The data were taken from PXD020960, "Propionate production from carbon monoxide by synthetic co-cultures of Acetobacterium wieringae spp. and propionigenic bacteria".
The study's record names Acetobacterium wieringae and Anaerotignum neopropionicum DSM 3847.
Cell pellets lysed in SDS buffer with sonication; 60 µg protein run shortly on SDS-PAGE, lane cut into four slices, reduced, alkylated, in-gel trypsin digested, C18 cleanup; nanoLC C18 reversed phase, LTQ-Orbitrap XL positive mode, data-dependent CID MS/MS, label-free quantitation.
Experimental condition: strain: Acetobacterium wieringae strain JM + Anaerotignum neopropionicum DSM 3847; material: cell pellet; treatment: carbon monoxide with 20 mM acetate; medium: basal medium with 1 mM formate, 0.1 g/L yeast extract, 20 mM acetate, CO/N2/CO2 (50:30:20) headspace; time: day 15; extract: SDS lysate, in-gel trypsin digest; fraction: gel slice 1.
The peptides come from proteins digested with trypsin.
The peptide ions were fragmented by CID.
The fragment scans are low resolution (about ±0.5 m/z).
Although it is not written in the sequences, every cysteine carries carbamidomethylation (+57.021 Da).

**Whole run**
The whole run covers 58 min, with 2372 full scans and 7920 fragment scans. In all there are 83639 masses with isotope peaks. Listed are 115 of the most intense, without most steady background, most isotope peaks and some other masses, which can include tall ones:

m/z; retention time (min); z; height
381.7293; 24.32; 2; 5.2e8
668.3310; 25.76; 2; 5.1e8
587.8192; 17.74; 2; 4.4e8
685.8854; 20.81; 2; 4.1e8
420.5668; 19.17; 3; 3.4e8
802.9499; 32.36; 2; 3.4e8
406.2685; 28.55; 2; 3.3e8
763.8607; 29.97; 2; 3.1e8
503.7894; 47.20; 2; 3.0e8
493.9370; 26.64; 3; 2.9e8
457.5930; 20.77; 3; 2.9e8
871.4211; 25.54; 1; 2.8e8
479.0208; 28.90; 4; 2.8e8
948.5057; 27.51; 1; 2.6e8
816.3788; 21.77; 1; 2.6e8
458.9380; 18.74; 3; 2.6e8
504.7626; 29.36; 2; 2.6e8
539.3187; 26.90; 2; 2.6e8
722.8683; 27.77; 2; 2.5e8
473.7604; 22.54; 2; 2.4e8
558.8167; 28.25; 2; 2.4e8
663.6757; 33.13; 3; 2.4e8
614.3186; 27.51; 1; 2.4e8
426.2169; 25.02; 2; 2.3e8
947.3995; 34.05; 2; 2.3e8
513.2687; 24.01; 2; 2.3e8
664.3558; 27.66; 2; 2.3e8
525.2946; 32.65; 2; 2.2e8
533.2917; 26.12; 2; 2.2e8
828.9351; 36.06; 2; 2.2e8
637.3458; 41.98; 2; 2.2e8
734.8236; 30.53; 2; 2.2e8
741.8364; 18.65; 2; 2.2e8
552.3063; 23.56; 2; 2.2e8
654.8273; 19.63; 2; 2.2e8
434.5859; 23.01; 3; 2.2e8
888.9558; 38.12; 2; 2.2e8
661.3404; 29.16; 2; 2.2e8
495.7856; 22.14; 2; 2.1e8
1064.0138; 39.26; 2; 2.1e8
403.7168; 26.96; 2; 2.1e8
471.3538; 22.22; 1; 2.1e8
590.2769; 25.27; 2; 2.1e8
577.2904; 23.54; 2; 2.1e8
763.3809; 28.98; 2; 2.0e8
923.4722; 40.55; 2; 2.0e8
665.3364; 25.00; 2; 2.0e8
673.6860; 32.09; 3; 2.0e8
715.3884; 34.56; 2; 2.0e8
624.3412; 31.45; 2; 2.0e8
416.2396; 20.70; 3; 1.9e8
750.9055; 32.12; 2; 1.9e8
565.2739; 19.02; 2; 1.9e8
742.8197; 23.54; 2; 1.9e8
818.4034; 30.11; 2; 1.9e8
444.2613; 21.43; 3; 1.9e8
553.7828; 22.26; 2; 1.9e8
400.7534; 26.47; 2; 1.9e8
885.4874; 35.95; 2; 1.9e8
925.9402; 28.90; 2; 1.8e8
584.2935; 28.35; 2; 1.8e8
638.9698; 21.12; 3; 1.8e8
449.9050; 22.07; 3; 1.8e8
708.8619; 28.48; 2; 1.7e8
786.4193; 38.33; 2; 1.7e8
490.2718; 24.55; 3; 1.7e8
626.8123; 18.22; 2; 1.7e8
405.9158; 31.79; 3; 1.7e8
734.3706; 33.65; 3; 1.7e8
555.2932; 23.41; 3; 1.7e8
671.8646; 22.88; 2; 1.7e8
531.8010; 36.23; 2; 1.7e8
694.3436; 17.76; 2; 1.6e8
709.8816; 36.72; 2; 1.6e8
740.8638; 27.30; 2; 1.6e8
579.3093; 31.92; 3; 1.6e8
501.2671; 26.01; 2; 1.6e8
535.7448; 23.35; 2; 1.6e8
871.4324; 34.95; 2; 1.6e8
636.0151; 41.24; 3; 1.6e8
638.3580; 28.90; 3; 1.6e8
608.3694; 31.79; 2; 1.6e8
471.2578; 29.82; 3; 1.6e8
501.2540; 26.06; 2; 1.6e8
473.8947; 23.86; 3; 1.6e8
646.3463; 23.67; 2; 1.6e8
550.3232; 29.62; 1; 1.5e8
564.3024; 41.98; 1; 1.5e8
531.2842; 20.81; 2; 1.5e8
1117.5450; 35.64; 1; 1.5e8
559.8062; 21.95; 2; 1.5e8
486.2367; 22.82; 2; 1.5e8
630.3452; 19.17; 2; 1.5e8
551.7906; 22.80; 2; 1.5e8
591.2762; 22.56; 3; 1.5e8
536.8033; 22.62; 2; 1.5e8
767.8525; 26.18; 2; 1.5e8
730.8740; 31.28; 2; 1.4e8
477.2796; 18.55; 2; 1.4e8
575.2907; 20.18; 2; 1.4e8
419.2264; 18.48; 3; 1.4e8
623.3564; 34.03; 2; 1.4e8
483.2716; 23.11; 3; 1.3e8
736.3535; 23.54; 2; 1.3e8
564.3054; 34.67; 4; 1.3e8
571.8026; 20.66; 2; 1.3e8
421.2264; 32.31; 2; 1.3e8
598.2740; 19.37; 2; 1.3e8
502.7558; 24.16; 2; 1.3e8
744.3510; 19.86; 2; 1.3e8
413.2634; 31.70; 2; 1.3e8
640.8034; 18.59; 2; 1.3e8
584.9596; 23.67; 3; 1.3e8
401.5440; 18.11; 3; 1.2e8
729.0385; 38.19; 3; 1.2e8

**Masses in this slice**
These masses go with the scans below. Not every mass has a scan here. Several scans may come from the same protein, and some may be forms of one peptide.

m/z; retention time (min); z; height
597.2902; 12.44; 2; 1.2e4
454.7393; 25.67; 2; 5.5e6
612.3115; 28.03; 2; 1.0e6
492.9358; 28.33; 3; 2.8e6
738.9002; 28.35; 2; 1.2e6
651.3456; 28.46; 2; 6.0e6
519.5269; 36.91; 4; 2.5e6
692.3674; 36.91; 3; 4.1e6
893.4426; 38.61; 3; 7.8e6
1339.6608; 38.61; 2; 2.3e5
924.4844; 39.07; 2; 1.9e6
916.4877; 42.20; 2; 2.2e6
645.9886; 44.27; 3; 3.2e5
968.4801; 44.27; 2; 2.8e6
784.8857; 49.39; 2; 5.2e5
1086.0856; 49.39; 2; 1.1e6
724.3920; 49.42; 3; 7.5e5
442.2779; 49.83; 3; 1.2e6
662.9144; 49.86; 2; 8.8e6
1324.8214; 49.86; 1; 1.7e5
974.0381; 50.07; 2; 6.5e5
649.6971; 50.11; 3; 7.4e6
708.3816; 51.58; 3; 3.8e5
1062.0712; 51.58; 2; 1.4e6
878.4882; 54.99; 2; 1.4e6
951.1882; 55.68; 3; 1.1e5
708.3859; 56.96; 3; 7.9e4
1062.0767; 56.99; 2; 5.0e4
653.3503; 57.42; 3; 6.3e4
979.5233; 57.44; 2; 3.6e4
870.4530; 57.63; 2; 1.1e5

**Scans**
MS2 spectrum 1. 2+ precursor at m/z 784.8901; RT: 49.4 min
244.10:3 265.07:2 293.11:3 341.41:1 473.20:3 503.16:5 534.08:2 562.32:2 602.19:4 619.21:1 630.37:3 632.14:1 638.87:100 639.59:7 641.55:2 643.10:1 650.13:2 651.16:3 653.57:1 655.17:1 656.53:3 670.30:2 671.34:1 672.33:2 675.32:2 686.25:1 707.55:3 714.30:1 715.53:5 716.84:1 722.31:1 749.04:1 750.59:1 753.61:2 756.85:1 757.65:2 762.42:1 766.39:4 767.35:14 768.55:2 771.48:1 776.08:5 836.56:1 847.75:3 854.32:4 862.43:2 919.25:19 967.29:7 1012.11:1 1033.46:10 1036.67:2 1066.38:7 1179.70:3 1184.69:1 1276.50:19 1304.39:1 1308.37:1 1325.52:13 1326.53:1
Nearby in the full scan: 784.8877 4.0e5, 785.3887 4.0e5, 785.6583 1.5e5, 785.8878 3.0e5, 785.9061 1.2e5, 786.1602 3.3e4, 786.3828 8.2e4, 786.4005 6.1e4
Peptide call: YEPLFGFLENDPK - 99%
Protein: Isoleucine--tRNA ligase (ileS, A0A136WBT4, Anaerotignum neopropionicum)
Ions assigned: 244.10 is y2; 293.11 is b2; 473.20 is y4; 503.16 is b4; 602.19 is y5; 638.87 is y11^2; 650.13 is b5; 854.32 is b7; 862.43 is y7; 919.25 is y8; 967.29 is b8; 1066.38 is y9; 1179.70 is y10; 1276.50 is y11; 1325.52 is b11; 1326.53 is b11 isotope

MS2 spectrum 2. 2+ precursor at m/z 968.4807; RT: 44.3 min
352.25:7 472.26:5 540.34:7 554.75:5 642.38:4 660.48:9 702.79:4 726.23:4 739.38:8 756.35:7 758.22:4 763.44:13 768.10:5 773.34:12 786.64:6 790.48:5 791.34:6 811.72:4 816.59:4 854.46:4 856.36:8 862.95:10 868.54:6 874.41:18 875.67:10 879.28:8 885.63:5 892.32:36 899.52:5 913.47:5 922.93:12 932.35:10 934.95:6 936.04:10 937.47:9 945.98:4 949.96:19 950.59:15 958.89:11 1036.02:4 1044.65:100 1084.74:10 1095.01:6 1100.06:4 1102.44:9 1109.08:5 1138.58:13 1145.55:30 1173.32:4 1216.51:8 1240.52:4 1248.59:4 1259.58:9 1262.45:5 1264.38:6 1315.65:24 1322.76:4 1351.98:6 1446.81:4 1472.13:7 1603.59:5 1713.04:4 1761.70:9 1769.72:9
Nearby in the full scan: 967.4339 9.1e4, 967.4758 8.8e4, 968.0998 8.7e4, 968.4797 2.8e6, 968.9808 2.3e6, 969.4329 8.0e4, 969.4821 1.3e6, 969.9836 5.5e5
Peptide call: SVDTSMGLTPLAGLEMGTR - 99%
Protein: Acetate kinase (ackA, A0A5D0WVR3, Acetobacterium wieringae)
Ions assigned: 472.26 is b5-18; 763.44 is y7; 773.34 is b8-18; 791.34 is b8; 874.41 is b9-18; 875.67 is y17^2; 892.32 is b9; 1044.65 is y10; 1102.44 is b11; 1145.55 is y11; 1240.52 is y12-18; 1315.65 is y13; 1446.81 is y14; 1603.59 is b16; 1761.70 is b18

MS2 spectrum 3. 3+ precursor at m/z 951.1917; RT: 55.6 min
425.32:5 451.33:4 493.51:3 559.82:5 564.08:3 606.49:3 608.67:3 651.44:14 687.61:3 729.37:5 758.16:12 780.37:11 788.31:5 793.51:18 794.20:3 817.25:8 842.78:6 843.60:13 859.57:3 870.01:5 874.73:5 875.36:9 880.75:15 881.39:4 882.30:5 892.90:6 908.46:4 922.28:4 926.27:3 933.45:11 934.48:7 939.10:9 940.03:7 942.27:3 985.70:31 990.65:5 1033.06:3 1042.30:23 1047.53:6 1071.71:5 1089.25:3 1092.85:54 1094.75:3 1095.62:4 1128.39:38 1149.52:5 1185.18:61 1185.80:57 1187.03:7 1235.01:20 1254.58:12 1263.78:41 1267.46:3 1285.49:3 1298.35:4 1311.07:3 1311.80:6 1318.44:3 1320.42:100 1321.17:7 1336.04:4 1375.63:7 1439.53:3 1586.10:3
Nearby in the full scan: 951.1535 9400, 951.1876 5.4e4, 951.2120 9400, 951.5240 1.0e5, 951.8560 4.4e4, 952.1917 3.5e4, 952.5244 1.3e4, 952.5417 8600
Peptide call: IVNGVNATLDAVVAPVKEASDTLQDLAK - 99%
Protein: HAMP domain-containing protein (FXB42_10255, A0A5D0WKW7, Acetobacterium wieringae)
Ions assigned: 651.44 is b7-17 or y19-18^3; 758.16 is y14^2; 788.31 is y7; 793.51 is y15^2; 880.75 is y26^3; 985.70 is y19^2; 990.65 is y9; 1042.30 is y20^2; 1092.85 is y21^2; 1128.39 is y22^2; 1185.18 is y23^2; 1235.01 is y24^2; 1254.58 is y25-18^2 or y25-17^2; 1320.42 is y26^2

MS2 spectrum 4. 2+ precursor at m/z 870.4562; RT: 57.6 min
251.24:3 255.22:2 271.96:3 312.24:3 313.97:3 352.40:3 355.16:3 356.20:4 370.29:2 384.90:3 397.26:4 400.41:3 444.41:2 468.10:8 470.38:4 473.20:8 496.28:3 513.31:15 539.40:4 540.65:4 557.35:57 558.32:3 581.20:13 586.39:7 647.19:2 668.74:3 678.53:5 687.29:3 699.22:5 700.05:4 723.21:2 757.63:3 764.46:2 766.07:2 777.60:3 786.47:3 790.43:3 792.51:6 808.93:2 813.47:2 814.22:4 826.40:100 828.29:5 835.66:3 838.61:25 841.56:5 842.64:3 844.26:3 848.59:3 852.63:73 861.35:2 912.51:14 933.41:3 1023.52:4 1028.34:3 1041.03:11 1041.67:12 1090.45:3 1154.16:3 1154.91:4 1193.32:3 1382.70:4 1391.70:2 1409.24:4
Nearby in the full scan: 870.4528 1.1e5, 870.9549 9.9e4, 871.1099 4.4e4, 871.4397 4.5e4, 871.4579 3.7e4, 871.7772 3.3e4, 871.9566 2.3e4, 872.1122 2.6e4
Peptide call: IPFDILEAFM(+15.99)TDALK - 90%
Protein: Ldh family oxidoreductase (FXB42_14035, A0A5D0WJB7, Acetobacterium wieringae)
Ions assigned: 473.20 is b4; 586.39 is b5; 841.56 is y7; 842.64 is y7 isotope; 912.51 is y8; 1023.52 is y9-18; 1041.67 is y9; 1382.70 is y12; 1391.70 is b12-18

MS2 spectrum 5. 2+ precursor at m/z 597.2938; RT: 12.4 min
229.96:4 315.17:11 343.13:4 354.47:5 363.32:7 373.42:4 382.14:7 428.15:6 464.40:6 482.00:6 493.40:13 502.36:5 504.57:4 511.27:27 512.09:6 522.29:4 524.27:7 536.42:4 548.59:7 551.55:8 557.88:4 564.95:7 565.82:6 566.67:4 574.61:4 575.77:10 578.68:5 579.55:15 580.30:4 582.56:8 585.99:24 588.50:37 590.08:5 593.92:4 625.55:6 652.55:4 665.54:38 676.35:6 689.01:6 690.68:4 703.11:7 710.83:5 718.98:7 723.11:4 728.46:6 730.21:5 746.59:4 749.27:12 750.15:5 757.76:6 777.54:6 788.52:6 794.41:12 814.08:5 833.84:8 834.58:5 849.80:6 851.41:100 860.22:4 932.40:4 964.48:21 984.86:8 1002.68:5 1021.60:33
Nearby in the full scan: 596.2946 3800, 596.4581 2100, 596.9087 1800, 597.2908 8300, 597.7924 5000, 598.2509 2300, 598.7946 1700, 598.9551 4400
Peptide call: TAGLGENSTTSR - 99%
Protein: Acetate kinase (ackA, A0A5D0WVR3, Acetobacterium wieringae)
Ions assigned: 315.17 is a4; 363.32 is y3; 464.40 is y4; 511.27 is b6-18 or y10^2; 551.55 is y5; 588.50 is p-18^2; 665.54 is y6; 794.41 is y7; 851.41 is y8; 932.40 is b10; 964.48 is y9; 1002.68 is b11-17; 1021.60 is y10

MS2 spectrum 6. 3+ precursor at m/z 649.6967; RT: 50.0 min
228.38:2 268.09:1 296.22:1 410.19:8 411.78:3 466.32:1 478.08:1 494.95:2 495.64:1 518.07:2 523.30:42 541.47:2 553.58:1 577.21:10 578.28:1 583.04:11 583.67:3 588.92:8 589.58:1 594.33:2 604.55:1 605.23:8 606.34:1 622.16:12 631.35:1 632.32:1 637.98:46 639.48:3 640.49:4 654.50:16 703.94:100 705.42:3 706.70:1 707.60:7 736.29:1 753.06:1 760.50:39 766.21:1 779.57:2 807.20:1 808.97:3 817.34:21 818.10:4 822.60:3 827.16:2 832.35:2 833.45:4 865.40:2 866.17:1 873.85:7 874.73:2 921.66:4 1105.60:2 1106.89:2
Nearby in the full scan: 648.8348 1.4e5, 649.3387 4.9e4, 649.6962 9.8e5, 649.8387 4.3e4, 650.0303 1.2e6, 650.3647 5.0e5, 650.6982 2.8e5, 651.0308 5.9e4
Peptide call: EALNLVMAALVDPAHGVVK - 99%
Protein: Acetate kinase (ackA, A0A5D0WVR3, Acetobacterium wieringae)
Ions assigned: 410.19 is b4-18; 411.78 is y8^2; 523.30 is b5-18; 577.21 is y17-18^3; 583.04 is y17^3; 588.92 is y12^2; 640.49 is b6; 654.50 is y13^2; 703.94 is y14^2; 707.60 is y7; 760.50 is y15^2; 817.34 is y16^2; 822.60 is y8; 921.66 is y9; 1105.60 is y11

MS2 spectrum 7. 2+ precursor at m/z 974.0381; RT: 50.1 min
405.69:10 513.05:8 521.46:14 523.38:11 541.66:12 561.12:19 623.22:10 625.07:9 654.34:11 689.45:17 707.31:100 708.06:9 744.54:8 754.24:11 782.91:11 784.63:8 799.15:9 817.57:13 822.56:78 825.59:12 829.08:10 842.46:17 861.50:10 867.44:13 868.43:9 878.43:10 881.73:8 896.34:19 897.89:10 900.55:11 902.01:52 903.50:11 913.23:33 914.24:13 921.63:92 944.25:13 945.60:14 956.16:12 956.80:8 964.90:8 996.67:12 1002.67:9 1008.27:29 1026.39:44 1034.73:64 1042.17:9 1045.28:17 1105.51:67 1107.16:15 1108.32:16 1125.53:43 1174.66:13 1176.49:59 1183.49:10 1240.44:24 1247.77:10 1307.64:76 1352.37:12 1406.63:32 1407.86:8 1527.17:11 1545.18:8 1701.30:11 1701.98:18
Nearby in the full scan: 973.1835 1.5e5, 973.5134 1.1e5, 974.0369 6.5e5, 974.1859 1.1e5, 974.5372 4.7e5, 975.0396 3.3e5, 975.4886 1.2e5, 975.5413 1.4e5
Same neutral mass as scan 6, at another charge and at about the same time. Shared peaks include scan 6's y7, y8, y9, y11, y13^2 and y16^2.
Peptide call: EALNLVMAALVDPAHGVVK - 99%
Protein: Acetate kinase (ackA, A0A5D0WVR3, Acetobacterium wieringae)
Ions assigned: 513.05 is a5; 523.38 is b5-18; 623.22 is b6-17; 654.34 is y13^2; 689.45 is y7-18; 707.31 is y7; 754.24 is b7-17; 817.57 is y16^2; 822.56 is y8; 842.46 is b8; 896.34 is b9-17; 903.50 is y9-18; 913.23 is b9; 914.24 is b9 isotope; 921.63 is y9; 964.90 is p-18^2; 1026.39 is b10; 1034.73 is y10; 1105.51 is y11; 1125.53 is b11; 1176.49 is y12; 1240.44 is b12; 1307.64 is y13; 1406.63 is y14; 1701.98 is b17

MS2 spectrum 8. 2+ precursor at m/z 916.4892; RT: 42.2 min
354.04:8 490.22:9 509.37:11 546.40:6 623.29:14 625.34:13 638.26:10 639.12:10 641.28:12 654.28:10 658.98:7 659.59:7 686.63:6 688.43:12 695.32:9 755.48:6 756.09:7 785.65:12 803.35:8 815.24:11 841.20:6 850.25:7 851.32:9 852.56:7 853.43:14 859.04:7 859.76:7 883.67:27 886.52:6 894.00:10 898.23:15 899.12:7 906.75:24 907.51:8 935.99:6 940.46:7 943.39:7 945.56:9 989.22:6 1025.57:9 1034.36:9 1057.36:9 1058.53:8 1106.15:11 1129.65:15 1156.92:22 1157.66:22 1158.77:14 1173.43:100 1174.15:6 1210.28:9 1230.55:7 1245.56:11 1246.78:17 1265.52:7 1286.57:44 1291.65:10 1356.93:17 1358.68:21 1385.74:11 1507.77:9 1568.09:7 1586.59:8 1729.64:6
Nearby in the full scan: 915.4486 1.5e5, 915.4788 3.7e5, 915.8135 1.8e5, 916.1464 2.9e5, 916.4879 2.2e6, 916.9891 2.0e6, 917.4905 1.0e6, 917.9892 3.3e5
Peptide call: TTIMVIPTNEELMIAR - 90%
Protein: Acetate kinase (ackA, A0A5D0WVR3, Acetobacterium wieringae)
Ions assigned: 490.22 is y4; 546.40 is b5; 641.28 is b6-18; 815.24 is y14^2; 943.39 is a9; 1173.43 is y10; 1286.57 is y11; 1385.74 is y12; 1586.59 is b14

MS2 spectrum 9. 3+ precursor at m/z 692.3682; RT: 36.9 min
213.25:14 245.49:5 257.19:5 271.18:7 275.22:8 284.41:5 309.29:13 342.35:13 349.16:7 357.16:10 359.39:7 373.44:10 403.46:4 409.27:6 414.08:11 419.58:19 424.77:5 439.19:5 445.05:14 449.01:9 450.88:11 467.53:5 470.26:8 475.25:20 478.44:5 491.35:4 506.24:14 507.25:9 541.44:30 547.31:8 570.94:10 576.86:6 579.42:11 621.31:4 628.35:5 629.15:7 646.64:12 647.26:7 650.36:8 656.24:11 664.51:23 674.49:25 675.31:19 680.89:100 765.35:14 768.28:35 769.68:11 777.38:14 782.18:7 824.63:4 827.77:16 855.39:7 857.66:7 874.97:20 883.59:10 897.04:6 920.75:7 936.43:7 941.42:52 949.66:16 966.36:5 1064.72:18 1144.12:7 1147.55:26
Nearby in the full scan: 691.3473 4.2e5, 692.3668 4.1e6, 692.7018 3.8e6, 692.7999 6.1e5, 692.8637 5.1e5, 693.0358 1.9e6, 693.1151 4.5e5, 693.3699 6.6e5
Peptide call: GHDLVQDAIDNKLDPVIGR - 99%
Protein: Chaperone protein ClpB (clpB, A0ABY6HJ26, Acetobacterium wieringae)
Ions assigned: 414.08 is y11^3; 475.25 is b9^2; 541.44 is y5; 650.36 is b6; 656.24 is y12^2; 765.35 is b7; 768.28 is b14^2; 769.68 is y7; 777.38 is y14^2; 883.59 is y16^2; 941.42 is y17^2; 949.66 is b9; 1064.72 is b10

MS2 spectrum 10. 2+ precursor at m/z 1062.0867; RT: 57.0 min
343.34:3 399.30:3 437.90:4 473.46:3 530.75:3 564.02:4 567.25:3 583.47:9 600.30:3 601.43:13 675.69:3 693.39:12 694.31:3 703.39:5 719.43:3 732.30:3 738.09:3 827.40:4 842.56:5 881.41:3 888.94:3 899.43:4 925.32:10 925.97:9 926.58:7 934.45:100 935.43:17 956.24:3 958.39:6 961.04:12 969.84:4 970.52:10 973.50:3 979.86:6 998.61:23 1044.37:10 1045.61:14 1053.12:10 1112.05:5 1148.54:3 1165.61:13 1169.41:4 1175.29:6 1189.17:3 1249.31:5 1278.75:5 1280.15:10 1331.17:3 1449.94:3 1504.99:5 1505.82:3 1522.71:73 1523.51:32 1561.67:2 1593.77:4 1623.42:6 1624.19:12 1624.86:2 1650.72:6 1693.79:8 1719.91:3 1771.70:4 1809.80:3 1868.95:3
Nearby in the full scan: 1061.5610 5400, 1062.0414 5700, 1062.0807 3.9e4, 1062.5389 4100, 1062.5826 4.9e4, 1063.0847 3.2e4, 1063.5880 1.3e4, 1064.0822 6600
Peptide call: LAAPFTPFITEEIYGNLVK - 90%
Protein: Isoleucine--tRNA ligase (ileS, A0A136WBT4, Anaerotignum neopropionicum)
Ions assigned: 473.46 is y4; 583.47 is y10^2; 601.43 is b6; 693.39 is y6; 694.31 is y6 isotope; 827.40 is b8-18; 925.32 is y16-18^2; 934.45 is y16^2; 958.39 is b9; 961.04 is y17-18^2; 969.84 is y17^2; 1053.12 is p-18^2; 1148.54 is y10-17; 1165.61 is y10; 1278.75 is y11; 1522.71 is y13; 1593.77 is b14; 1650.72 is b15

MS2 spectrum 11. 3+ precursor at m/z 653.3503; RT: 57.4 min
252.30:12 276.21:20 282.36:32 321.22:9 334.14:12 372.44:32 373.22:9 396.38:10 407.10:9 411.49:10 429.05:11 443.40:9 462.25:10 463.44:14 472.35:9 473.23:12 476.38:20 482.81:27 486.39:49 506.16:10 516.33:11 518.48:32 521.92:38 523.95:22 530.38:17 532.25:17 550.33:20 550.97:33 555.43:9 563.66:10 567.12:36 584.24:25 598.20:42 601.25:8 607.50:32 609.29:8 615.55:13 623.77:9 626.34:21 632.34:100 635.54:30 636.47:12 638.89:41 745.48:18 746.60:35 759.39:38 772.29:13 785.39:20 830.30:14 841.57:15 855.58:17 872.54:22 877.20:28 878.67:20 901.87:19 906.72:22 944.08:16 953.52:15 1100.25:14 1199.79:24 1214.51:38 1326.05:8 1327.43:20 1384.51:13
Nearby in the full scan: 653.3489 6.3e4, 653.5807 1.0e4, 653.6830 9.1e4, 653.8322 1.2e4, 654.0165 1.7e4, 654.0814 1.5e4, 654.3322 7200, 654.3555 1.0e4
Peptide call: IADETAASLVEILNEIEK - 99%
Protein: HAMP domain-containing protein (FXB42_10255, A0A5D0WKW7, Acetobacterium wieringae)
Ions assigned: 276.21 is y2; 486.39 is b10^2; 518.48 is y4; 530.38 is b5; 550.97 is b11^2; 601.25 is b6; 607.50 is b12^2; 632.34 is y5; 745.48 is y6; 759.39 is b8; 785.39 is b15^2; 830.30 is y15^2; 841.57 is y7-17; 872.54 is b9; 878.67 is y16-18^2; 906.72 is b17^2; 1199.79 is y10

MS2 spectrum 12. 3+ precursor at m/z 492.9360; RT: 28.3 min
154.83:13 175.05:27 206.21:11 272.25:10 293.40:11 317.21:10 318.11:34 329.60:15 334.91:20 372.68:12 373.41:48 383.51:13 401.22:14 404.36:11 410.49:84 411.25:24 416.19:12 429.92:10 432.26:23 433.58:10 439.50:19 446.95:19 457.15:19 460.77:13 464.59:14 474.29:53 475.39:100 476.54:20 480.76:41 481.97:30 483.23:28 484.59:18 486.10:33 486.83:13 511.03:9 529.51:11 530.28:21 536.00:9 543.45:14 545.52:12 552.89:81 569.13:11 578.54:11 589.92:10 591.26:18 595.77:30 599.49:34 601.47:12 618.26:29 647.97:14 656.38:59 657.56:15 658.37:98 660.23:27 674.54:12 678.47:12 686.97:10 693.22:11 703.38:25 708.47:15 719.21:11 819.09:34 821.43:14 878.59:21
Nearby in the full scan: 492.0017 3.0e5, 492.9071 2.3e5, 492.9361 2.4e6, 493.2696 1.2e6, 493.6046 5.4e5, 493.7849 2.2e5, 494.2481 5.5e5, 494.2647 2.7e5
Peptide call: KASELEYGLIPEK - 99%
Protein: Chaperone protein ClpB (clpB, A0ABY6HJ26, Acetobacterium wieringae)
Ions assigned: 329.60 is b6^2; 373.41 is y3; 410.49 is y7^2; 416.19 is b4; 486.10 is y4; 529.51 is b5; 552.89 is b10^2; 595.77 is y10^2; 599.49 is y5; 601.47 is b11^2; 656.38 is y6; 657.56 is y6 isotope; 658.37 is b6; 821.43 is b7; 878.59 is b8

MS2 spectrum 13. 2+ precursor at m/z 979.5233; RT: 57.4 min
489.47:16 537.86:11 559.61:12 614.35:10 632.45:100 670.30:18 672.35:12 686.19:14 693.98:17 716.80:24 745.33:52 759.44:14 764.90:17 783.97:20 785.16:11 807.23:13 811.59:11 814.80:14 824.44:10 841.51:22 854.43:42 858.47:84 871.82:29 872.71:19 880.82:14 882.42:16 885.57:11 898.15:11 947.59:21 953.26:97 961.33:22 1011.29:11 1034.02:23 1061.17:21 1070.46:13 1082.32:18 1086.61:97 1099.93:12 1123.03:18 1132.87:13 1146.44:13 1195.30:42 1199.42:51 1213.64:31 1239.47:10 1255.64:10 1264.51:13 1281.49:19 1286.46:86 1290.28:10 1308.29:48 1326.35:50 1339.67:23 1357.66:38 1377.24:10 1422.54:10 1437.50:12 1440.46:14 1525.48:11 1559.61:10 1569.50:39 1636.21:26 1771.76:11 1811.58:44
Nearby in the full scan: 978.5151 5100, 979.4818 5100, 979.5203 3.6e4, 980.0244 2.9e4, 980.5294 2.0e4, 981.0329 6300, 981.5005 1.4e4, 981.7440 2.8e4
Same neutral mass as scan 11, in a different charge state and at about the same time. Recurring here: that scan's b8, y5, y6 and y10.
Peptide call: IADETAASLVEILNEIEK - 99%
Protein: HAMP domain-containing protein (FXB42_10255, A0A5D0WKW7, Acetobacterium wieringae)
Ions assigned: 632.45 is y5; 672.35 is b7; 745.33 is y6; 759.44 is b8; 854.43 is b9-18; 858.47 is y7; 953.26 is b10-18; 1082.32 is b11-18; 1086.61 is y9; 1199.42 is y10; 1213.64 is b12; 1286.46 is y11; 1339.67 is y12-18; 1357.66 is y12; 1422.54 is b14-18; 1569.50 is b15

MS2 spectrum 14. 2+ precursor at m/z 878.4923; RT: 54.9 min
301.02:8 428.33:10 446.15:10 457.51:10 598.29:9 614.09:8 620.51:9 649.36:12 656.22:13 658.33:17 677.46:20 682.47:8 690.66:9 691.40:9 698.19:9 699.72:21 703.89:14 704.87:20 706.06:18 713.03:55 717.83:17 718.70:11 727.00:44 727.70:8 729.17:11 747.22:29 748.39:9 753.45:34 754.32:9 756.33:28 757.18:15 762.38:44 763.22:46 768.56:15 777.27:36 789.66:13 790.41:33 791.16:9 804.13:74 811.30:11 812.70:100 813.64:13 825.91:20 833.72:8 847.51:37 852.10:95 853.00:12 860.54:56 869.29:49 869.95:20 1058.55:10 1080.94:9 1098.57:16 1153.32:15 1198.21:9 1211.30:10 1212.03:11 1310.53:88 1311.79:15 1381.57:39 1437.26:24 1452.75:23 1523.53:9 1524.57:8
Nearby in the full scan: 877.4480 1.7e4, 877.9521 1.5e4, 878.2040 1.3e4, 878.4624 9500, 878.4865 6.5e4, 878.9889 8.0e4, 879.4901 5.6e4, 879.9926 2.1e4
Peptide call: YHGVQILDTALVAAATL - 99%
Protein: Chaperone protein ClpB (clpB, A0ABY6HJ26, Acetobacterium wieringae)
Ions assigned: 301.02 is b2; 446.15 is y5; 658.33 is y7; 682.47 is b13-18^2; 698.19 is b6; 727.00 is b14^2; 729.17 is y8; 762.38 is b15^2; 811.30 is b7; 869.29 is p-18^2; 1058.55 is y11; 1098.57 is b10; 1310.53 is b12; 1381.57 is b13; 1452.75 is b14; 1523.53 is b15; 1524.57 is b15 isotope

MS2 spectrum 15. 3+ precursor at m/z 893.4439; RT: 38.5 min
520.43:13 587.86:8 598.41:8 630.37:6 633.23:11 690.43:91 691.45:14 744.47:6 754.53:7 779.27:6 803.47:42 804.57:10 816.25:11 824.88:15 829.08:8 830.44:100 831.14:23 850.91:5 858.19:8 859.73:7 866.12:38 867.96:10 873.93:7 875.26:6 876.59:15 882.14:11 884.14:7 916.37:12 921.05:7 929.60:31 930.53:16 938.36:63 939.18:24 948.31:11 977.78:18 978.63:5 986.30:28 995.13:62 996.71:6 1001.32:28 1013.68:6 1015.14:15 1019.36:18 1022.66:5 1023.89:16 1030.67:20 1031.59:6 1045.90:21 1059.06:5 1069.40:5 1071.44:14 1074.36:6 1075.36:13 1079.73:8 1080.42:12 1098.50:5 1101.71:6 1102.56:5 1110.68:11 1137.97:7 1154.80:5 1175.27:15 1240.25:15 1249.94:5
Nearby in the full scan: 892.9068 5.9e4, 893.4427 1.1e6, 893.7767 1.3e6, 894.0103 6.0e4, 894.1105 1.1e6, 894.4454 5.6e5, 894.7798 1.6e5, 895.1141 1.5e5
Peptide call: SLEECSELAPLHNPANLIGINACR - 90%
Protein: Acetate kinase (ackA, A0A5D0WVR3, Acetobacterium wieringae)
Ions assigned: 520.43 is y4; 690.43 is y6; 691.45 is y6 isotope; 803.47 is y7; 804.57 is y7 isotope; 824.88 is b15^2; 830.44 is y15^2; 866.12 is y16^2; 882.14 is b16^2; 929.60 is b17-18^2; 938.36 is b17^2; 995.13 is b18^2; 1013.68 is y9-17; 1019.36 is b9; 1023.89 is b19^2; 1030.67 is y9; 1031.59 is y9 isotope; 1080.42 is b20^2; 1098.50 is b10-18; 1110.68 is y20^2; 1175.27 is y21^2

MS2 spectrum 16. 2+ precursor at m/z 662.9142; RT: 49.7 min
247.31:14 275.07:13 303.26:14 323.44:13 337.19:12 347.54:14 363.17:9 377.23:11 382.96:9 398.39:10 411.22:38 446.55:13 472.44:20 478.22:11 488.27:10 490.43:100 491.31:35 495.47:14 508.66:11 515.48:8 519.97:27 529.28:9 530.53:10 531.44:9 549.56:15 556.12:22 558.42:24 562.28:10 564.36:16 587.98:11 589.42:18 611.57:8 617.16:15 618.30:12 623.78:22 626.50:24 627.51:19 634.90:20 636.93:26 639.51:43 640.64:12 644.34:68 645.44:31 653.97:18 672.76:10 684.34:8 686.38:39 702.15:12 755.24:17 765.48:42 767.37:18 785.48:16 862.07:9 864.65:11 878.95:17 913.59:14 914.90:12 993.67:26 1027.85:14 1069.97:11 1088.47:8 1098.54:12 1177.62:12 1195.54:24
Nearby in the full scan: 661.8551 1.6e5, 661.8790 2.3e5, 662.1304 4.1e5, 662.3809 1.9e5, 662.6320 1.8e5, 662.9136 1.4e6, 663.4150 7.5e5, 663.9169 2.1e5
Peptide call: IIALDLGALVAGAK - 90%
Protein: Chaperone protein ClpB (clpB, A0ABY6HJ26, Acetobacterium wieringae)
Ions assigned: 275.07 is y3; 411.22 is b4; 558.42 is y6; 639.51 is b6; 640.64 is b6 isotope; 653.97 is p-18^2; 686.38 is y8; 767.37 is b8; 1098.54 is y12

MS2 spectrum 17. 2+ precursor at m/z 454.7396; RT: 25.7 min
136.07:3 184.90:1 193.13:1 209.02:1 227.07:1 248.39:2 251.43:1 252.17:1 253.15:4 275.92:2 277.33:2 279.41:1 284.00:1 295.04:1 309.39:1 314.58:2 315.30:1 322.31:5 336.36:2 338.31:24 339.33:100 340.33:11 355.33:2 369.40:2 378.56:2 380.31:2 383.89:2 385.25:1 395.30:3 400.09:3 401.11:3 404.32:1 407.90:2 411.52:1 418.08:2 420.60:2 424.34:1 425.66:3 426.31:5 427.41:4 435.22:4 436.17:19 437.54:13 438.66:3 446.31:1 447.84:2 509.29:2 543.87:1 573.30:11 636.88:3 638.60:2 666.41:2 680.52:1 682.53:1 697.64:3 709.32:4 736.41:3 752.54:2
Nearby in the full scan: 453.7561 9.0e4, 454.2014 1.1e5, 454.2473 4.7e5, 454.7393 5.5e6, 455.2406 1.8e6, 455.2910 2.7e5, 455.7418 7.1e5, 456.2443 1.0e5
Peptide call: unassigned

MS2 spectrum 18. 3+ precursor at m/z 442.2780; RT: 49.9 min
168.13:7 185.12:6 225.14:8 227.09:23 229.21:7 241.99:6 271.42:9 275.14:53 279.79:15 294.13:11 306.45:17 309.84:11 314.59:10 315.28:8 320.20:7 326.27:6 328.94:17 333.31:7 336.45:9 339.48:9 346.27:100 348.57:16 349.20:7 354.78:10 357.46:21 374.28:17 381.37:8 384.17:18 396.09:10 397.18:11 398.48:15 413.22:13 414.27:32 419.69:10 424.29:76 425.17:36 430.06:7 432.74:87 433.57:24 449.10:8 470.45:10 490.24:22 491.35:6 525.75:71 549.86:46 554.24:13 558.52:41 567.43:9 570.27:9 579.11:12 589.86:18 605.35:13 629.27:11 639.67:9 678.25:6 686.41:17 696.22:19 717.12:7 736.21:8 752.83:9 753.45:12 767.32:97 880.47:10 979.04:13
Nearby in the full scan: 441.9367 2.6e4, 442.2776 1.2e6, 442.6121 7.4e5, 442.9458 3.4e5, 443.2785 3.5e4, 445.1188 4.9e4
Same neutral mass as scan 16, in a different charge state and at about the same time. The peaks in common include scan 16's b8, y3, y6 and y8.
Peptide call: IIALDLGALVAGAK - 99%
Protein: Chaperone protein ClpB (clpB, A0ABY6HJ26, Acetobacterium wieringae)
Ions assigned: 227.09 is b2; 275.14 is y3; 279.79 is y6^2; 315.28 is y7^2; 320.20 is b6^2; 346.27 is y4; 348.57 is b7^2; 384.17 is b8^2; 490.24 is b10^2; 525.75 is b11^2; 549.86 is y12^2; 554.24 is b12^2; 558.52 is y6; 589.86 is b13^2; 629.27 is y7; 678.25 is b7-18; 686.41 is y8; 696.22 is b7; 767.32 is b8; 880.47 is b9

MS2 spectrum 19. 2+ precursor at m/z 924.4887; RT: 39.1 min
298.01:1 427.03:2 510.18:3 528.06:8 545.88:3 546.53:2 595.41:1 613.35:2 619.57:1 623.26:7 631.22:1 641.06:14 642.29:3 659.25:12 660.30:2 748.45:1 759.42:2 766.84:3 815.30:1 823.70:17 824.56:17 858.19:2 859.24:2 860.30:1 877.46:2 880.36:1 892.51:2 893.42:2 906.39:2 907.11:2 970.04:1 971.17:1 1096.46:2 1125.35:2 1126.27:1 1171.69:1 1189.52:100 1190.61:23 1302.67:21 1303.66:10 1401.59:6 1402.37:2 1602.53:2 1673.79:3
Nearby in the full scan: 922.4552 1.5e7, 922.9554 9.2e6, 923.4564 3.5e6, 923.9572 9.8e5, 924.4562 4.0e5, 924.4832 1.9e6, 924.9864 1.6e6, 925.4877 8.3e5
Against scan 8, the neutral mass is about 16.00 Da heavier. Shifted by that mass, divided by the ion's charge: that scan's y10 to 1189.52, y11 to 1302.67, y12 to 1401.59, y14^2 to 823.70.
Peptide call: TTIMVIPTNEELM(+15.99)IAR - 99%
Protein: Acetate kinase (ackA, A0A5D0WVR3, Acetobacterium wieringae)
Ions assigned: 528.06 is b5-18; 641.06 is b6-18; 659.25 is b6; 660.30 is b6 isotope; 766.84 is y13^2; 823.70 is y14^2; 1189.52 is y10; 1190.61 is y10 isotope; 1302.67 is y11; 1303.66 is y11 isotope; 1401.59 is y12; 1673.79 is b15

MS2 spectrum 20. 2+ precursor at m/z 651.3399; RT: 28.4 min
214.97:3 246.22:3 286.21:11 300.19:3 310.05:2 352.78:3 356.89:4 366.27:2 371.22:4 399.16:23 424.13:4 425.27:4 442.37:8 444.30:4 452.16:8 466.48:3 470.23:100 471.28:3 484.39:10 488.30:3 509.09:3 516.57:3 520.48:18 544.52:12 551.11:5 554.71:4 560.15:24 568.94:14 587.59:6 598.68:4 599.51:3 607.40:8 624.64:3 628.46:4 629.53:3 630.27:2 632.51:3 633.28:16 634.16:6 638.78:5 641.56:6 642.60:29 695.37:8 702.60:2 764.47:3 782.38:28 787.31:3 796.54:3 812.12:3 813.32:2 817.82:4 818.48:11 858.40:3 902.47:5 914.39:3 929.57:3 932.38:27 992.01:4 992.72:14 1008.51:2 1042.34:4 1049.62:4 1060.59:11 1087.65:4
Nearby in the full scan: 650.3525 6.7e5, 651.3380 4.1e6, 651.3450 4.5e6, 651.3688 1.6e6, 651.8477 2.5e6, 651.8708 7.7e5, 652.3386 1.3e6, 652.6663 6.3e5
Peptide call: AGIKNPNSPIGSF - 90%
Protein: Chaperone protein ClpB (clpB, A0ABY6HJ26, Acetobacterium wieringae)
Ions assigned: 466.48 is b5-18; 484.39 is b5; 520.48 is y5; 568.94 is b12^2; 607.40 is y6; 642.60 is p-18^2; 695.37 is b7; 764.47 is b8-18; 782.38 is b8; 818.48 is y8; 932.38 is y9; 992.72 is b10; 1049.62 is b11; 1060.59 is y10

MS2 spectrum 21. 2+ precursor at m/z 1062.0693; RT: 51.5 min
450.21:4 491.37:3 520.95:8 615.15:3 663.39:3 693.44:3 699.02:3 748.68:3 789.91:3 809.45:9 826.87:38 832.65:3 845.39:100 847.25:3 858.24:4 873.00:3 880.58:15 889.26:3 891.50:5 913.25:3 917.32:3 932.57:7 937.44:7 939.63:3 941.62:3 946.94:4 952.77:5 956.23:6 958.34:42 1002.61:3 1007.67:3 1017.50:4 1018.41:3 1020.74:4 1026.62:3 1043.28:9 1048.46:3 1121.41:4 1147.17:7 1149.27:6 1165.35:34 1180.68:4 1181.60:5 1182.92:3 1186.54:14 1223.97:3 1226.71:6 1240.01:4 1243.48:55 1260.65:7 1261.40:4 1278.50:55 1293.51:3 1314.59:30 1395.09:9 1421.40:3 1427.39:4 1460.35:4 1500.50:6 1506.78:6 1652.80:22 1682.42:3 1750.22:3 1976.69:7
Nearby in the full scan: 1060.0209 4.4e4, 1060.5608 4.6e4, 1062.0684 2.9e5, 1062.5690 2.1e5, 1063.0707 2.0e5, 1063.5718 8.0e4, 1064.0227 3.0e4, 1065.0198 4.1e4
Peptide call: VIEEPQLAGDILPMDELLK - 99%
Protein: Uncharacterized protein (LNN31_01495, A0ABY6HHU4, Acetobacterium wieringae)
Ions assigned: 809.45 is b7; 826.87 is y15^2; 845.39 is y7; 880.58 is b8; 891.50 is y16^2; 937.44 is b9; 958.34 is y8; 1165.35 is b11; 1186.54 is y10; 1243.48 is y11; 1260.65 is b12-18; 1278.50 is b12; 1314.59 is y12; 1506.78 is b14; 1652.80 is y15

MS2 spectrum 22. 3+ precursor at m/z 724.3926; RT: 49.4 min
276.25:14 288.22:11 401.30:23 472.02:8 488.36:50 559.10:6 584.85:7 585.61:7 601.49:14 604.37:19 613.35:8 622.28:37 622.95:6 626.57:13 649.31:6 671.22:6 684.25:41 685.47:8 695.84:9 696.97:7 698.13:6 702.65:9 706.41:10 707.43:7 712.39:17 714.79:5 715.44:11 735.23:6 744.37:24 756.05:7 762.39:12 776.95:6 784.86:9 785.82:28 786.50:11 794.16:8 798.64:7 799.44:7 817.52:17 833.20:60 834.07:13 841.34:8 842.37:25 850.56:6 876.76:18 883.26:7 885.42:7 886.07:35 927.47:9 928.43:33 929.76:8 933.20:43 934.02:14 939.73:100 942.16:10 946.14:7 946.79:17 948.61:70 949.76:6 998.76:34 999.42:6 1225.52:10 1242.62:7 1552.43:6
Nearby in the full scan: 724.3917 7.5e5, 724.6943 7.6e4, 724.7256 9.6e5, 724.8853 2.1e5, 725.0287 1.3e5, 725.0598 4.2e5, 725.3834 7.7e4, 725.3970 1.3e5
Peptide call: FQPVLVDEPTVEDTISILR - 99%
Protein: Chaperone protein ClpB (clpB, A0ABY6HJ26, Acetobacterium wieringae)
Ions assigned: 276.25 is b2; 288.22 is y2; 401.30 is y3; 488.36 is y4; 585.61 is b5; 601.49 is y5; 604.37 is b11-18^2; 613.35 is b11^2 or y11-18^2; 622.28 is y11^2; 684.25 is b6; 702.65 is y6; 744.37 is y13^2; 776.95 is b14-18^2; 784.86 is y14-18^2; 794.16 is y14^2; 817.52 is y7; 842.37 is b15^2; 850.56 is y15^2; 886.07 is b16^2; 928.43 is b8; 939.73 is y17-18^2; 946.79 is y8; 948.61 is y17^2; 998.76 is b18^2; 1225.52 is b11

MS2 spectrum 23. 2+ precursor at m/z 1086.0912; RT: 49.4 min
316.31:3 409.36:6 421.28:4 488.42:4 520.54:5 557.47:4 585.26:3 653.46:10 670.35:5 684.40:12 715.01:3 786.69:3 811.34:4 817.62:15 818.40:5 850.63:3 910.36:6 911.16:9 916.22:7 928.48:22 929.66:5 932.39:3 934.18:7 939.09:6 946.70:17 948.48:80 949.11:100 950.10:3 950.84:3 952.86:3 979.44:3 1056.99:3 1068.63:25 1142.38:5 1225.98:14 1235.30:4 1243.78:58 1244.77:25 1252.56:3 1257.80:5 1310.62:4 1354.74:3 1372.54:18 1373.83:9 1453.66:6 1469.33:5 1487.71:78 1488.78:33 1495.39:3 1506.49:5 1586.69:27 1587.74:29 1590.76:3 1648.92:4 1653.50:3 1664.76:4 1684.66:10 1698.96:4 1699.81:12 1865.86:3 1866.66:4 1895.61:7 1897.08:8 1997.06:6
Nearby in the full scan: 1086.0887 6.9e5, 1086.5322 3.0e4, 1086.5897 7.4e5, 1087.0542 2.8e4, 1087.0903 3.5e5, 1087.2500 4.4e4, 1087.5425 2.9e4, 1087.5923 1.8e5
Same neutral mass as scan 22, in a different charge state and at about the same time. Shared peaks include scan 22's b5, b6, b8, y4, y7, y8, y15^2 and y17^2.
Peptide call: FQPVLVDEPTVEDTISILR - 99%
Protein: Chaperone protein ClpB (clpB, A0ABY6HJ26, Acetobacterium wieringae)
Ions assigned: 488.42 is y4; 557.47 is a5; 585.26 is b5; 684.40 is b6; 817.62 is y7; 850.63 is y15^2; 910.36 is b8-18; 928.48 is b8; 929.66 is b8 isotope; 946.70 is y8; 948.48 is y17^2; 1243.78 is y11; 1244.77 is y11 isotope; 1372.54 is y12; 1487.71 is y13; 1488.78 is y13 isotope; 1586.69 is y14; 1587.74 is y14 isotope; 1699.81 is y15; 1865.86 is b17-18; 1866.66 is b17-18 isotope; 1997.06 is b18

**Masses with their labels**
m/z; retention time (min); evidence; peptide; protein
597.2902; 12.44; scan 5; TAGLGENSTTSR; ackA
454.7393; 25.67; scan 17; unlabelled; -
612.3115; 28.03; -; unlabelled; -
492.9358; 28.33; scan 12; KASELEYGLIPEK; clpB
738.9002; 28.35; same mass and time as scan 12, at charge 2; KASELEYGLIPEK; clpB
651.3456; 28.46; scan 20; AGIKNPNSPIGSF; clpB
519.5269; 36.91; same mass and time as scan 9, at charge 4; GHDLVQDAIDNKLDPVIGR; clpB
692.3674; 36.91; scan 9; GHDLVQDAIDNKLDPVIGR; clpB
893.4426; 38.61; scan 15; SLEECSELAPLHNPANLIGINACR; ackA
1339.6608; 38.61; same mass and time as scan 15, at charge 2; SLEECSELAPLHNPANLIGINACR; ackA
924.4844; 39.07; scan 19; TTIMVIPTNEELM(+15.99)IAR; ackA
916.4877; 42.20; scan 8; TTIMVIPTNEELMIAR; ackA
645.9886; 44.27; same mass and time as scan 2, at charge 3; SVDTSMGLTPLAGLEMGTR; ackA
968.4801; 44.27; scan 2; SVDTSMGLTPLAGLEMGTR; ackA
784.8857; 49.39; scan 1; YEPLFGFLENDPK; ileS
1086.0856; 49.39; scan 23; FQPVLVDEPTVEDTISILR; clpB
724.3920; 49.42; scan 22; FQPVLVDEPTVEDTISILR; clpB
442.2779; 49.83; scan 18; IIALDLGALVAGAK; clpB
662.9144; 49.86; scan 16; IIALDLGALVAGAK; clpB
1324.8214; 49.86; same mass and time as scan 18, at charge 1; IIALDLGALVAGAK; clpB
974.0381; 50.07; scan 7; EALNLVMAALVDPAHGVVK; ackA
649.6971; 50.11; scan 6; EALNLVMAALVDPAHGVVK; ackA
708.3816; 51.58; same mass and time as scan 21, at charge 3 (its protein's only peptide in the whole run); VIEEPQLAGDILPMDELLK; Uncharacterized protein (A0ABY6HHU4) (rests on one peptide)
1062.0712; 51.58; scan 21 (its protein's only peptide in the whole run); VIEEPQLAGDILPMDELLK; Uncharacterized protein (A0ABY6HHU4) (rests on one peptide)
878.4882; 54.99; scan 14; YHGVQILDTALVAAATL; clpB
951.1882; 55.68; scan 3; IVNGVNATLDAVVAPVKEASDTLQDLAK; HAMP domain-containing protein (A0A5D0WKW7)
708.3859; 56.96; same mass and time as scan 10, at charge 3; LAAPFTPFITEEIYGNLVK; ileS
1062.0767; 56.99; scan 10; LAAPFTPFITEEIYGNLVK; ileS
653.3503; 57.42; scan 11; IADETAASLVEILNEIEK; HAMP domain-containing protein (A0A5D0WKW7)
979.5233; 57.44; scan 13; IADETAASLVEILNEIEK; HAMP domain-containing protein (A0A5D0WKW7)
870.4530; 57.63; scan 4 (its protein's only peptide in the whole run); IPFDILEAFM(+15.99)TDALK; Ldh family oxidoreductase (A0A5D0WJB7) (rests on one peptide)

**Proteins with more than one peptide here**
- Scans 1 and 10: 2 peptides of Isoleucine--tRNA ligase (ileS, A0A136WBT4, Anaerotignum neopropionicum). These scans cover residues 286-298 and 753-771 of its 1037 residues.
- Scans 2, 5, 6, 7, 8, 15 and 19: 5 peptides of Acetate kinase (ackA, A0A5D0WVR3, Acetobacterium wieringae). These scans cover residues 62-80, 112-135, 223-241, 328-339 and 374-389 of its 396 residues.
- Scans 3, 11 and 13: 2 peptides of HAMP domain-containing protein (FXB42_10255, A0A5D0WKW7, Acetobacterium wieringae). These scans cover residues 660-687 and 932-949 of its 1056 residues.
- Scans 9, 12, 14, 16, 18, 20, 22 and 23: 6 peptides of Chaperone protein ClpB (clpB, A0ABY6HJ26, Acetobacterium wieringae). These scans cover residues 170-188, 242-255, 338-356, 365-381, 502-514 and 597-609 of its 867 residues.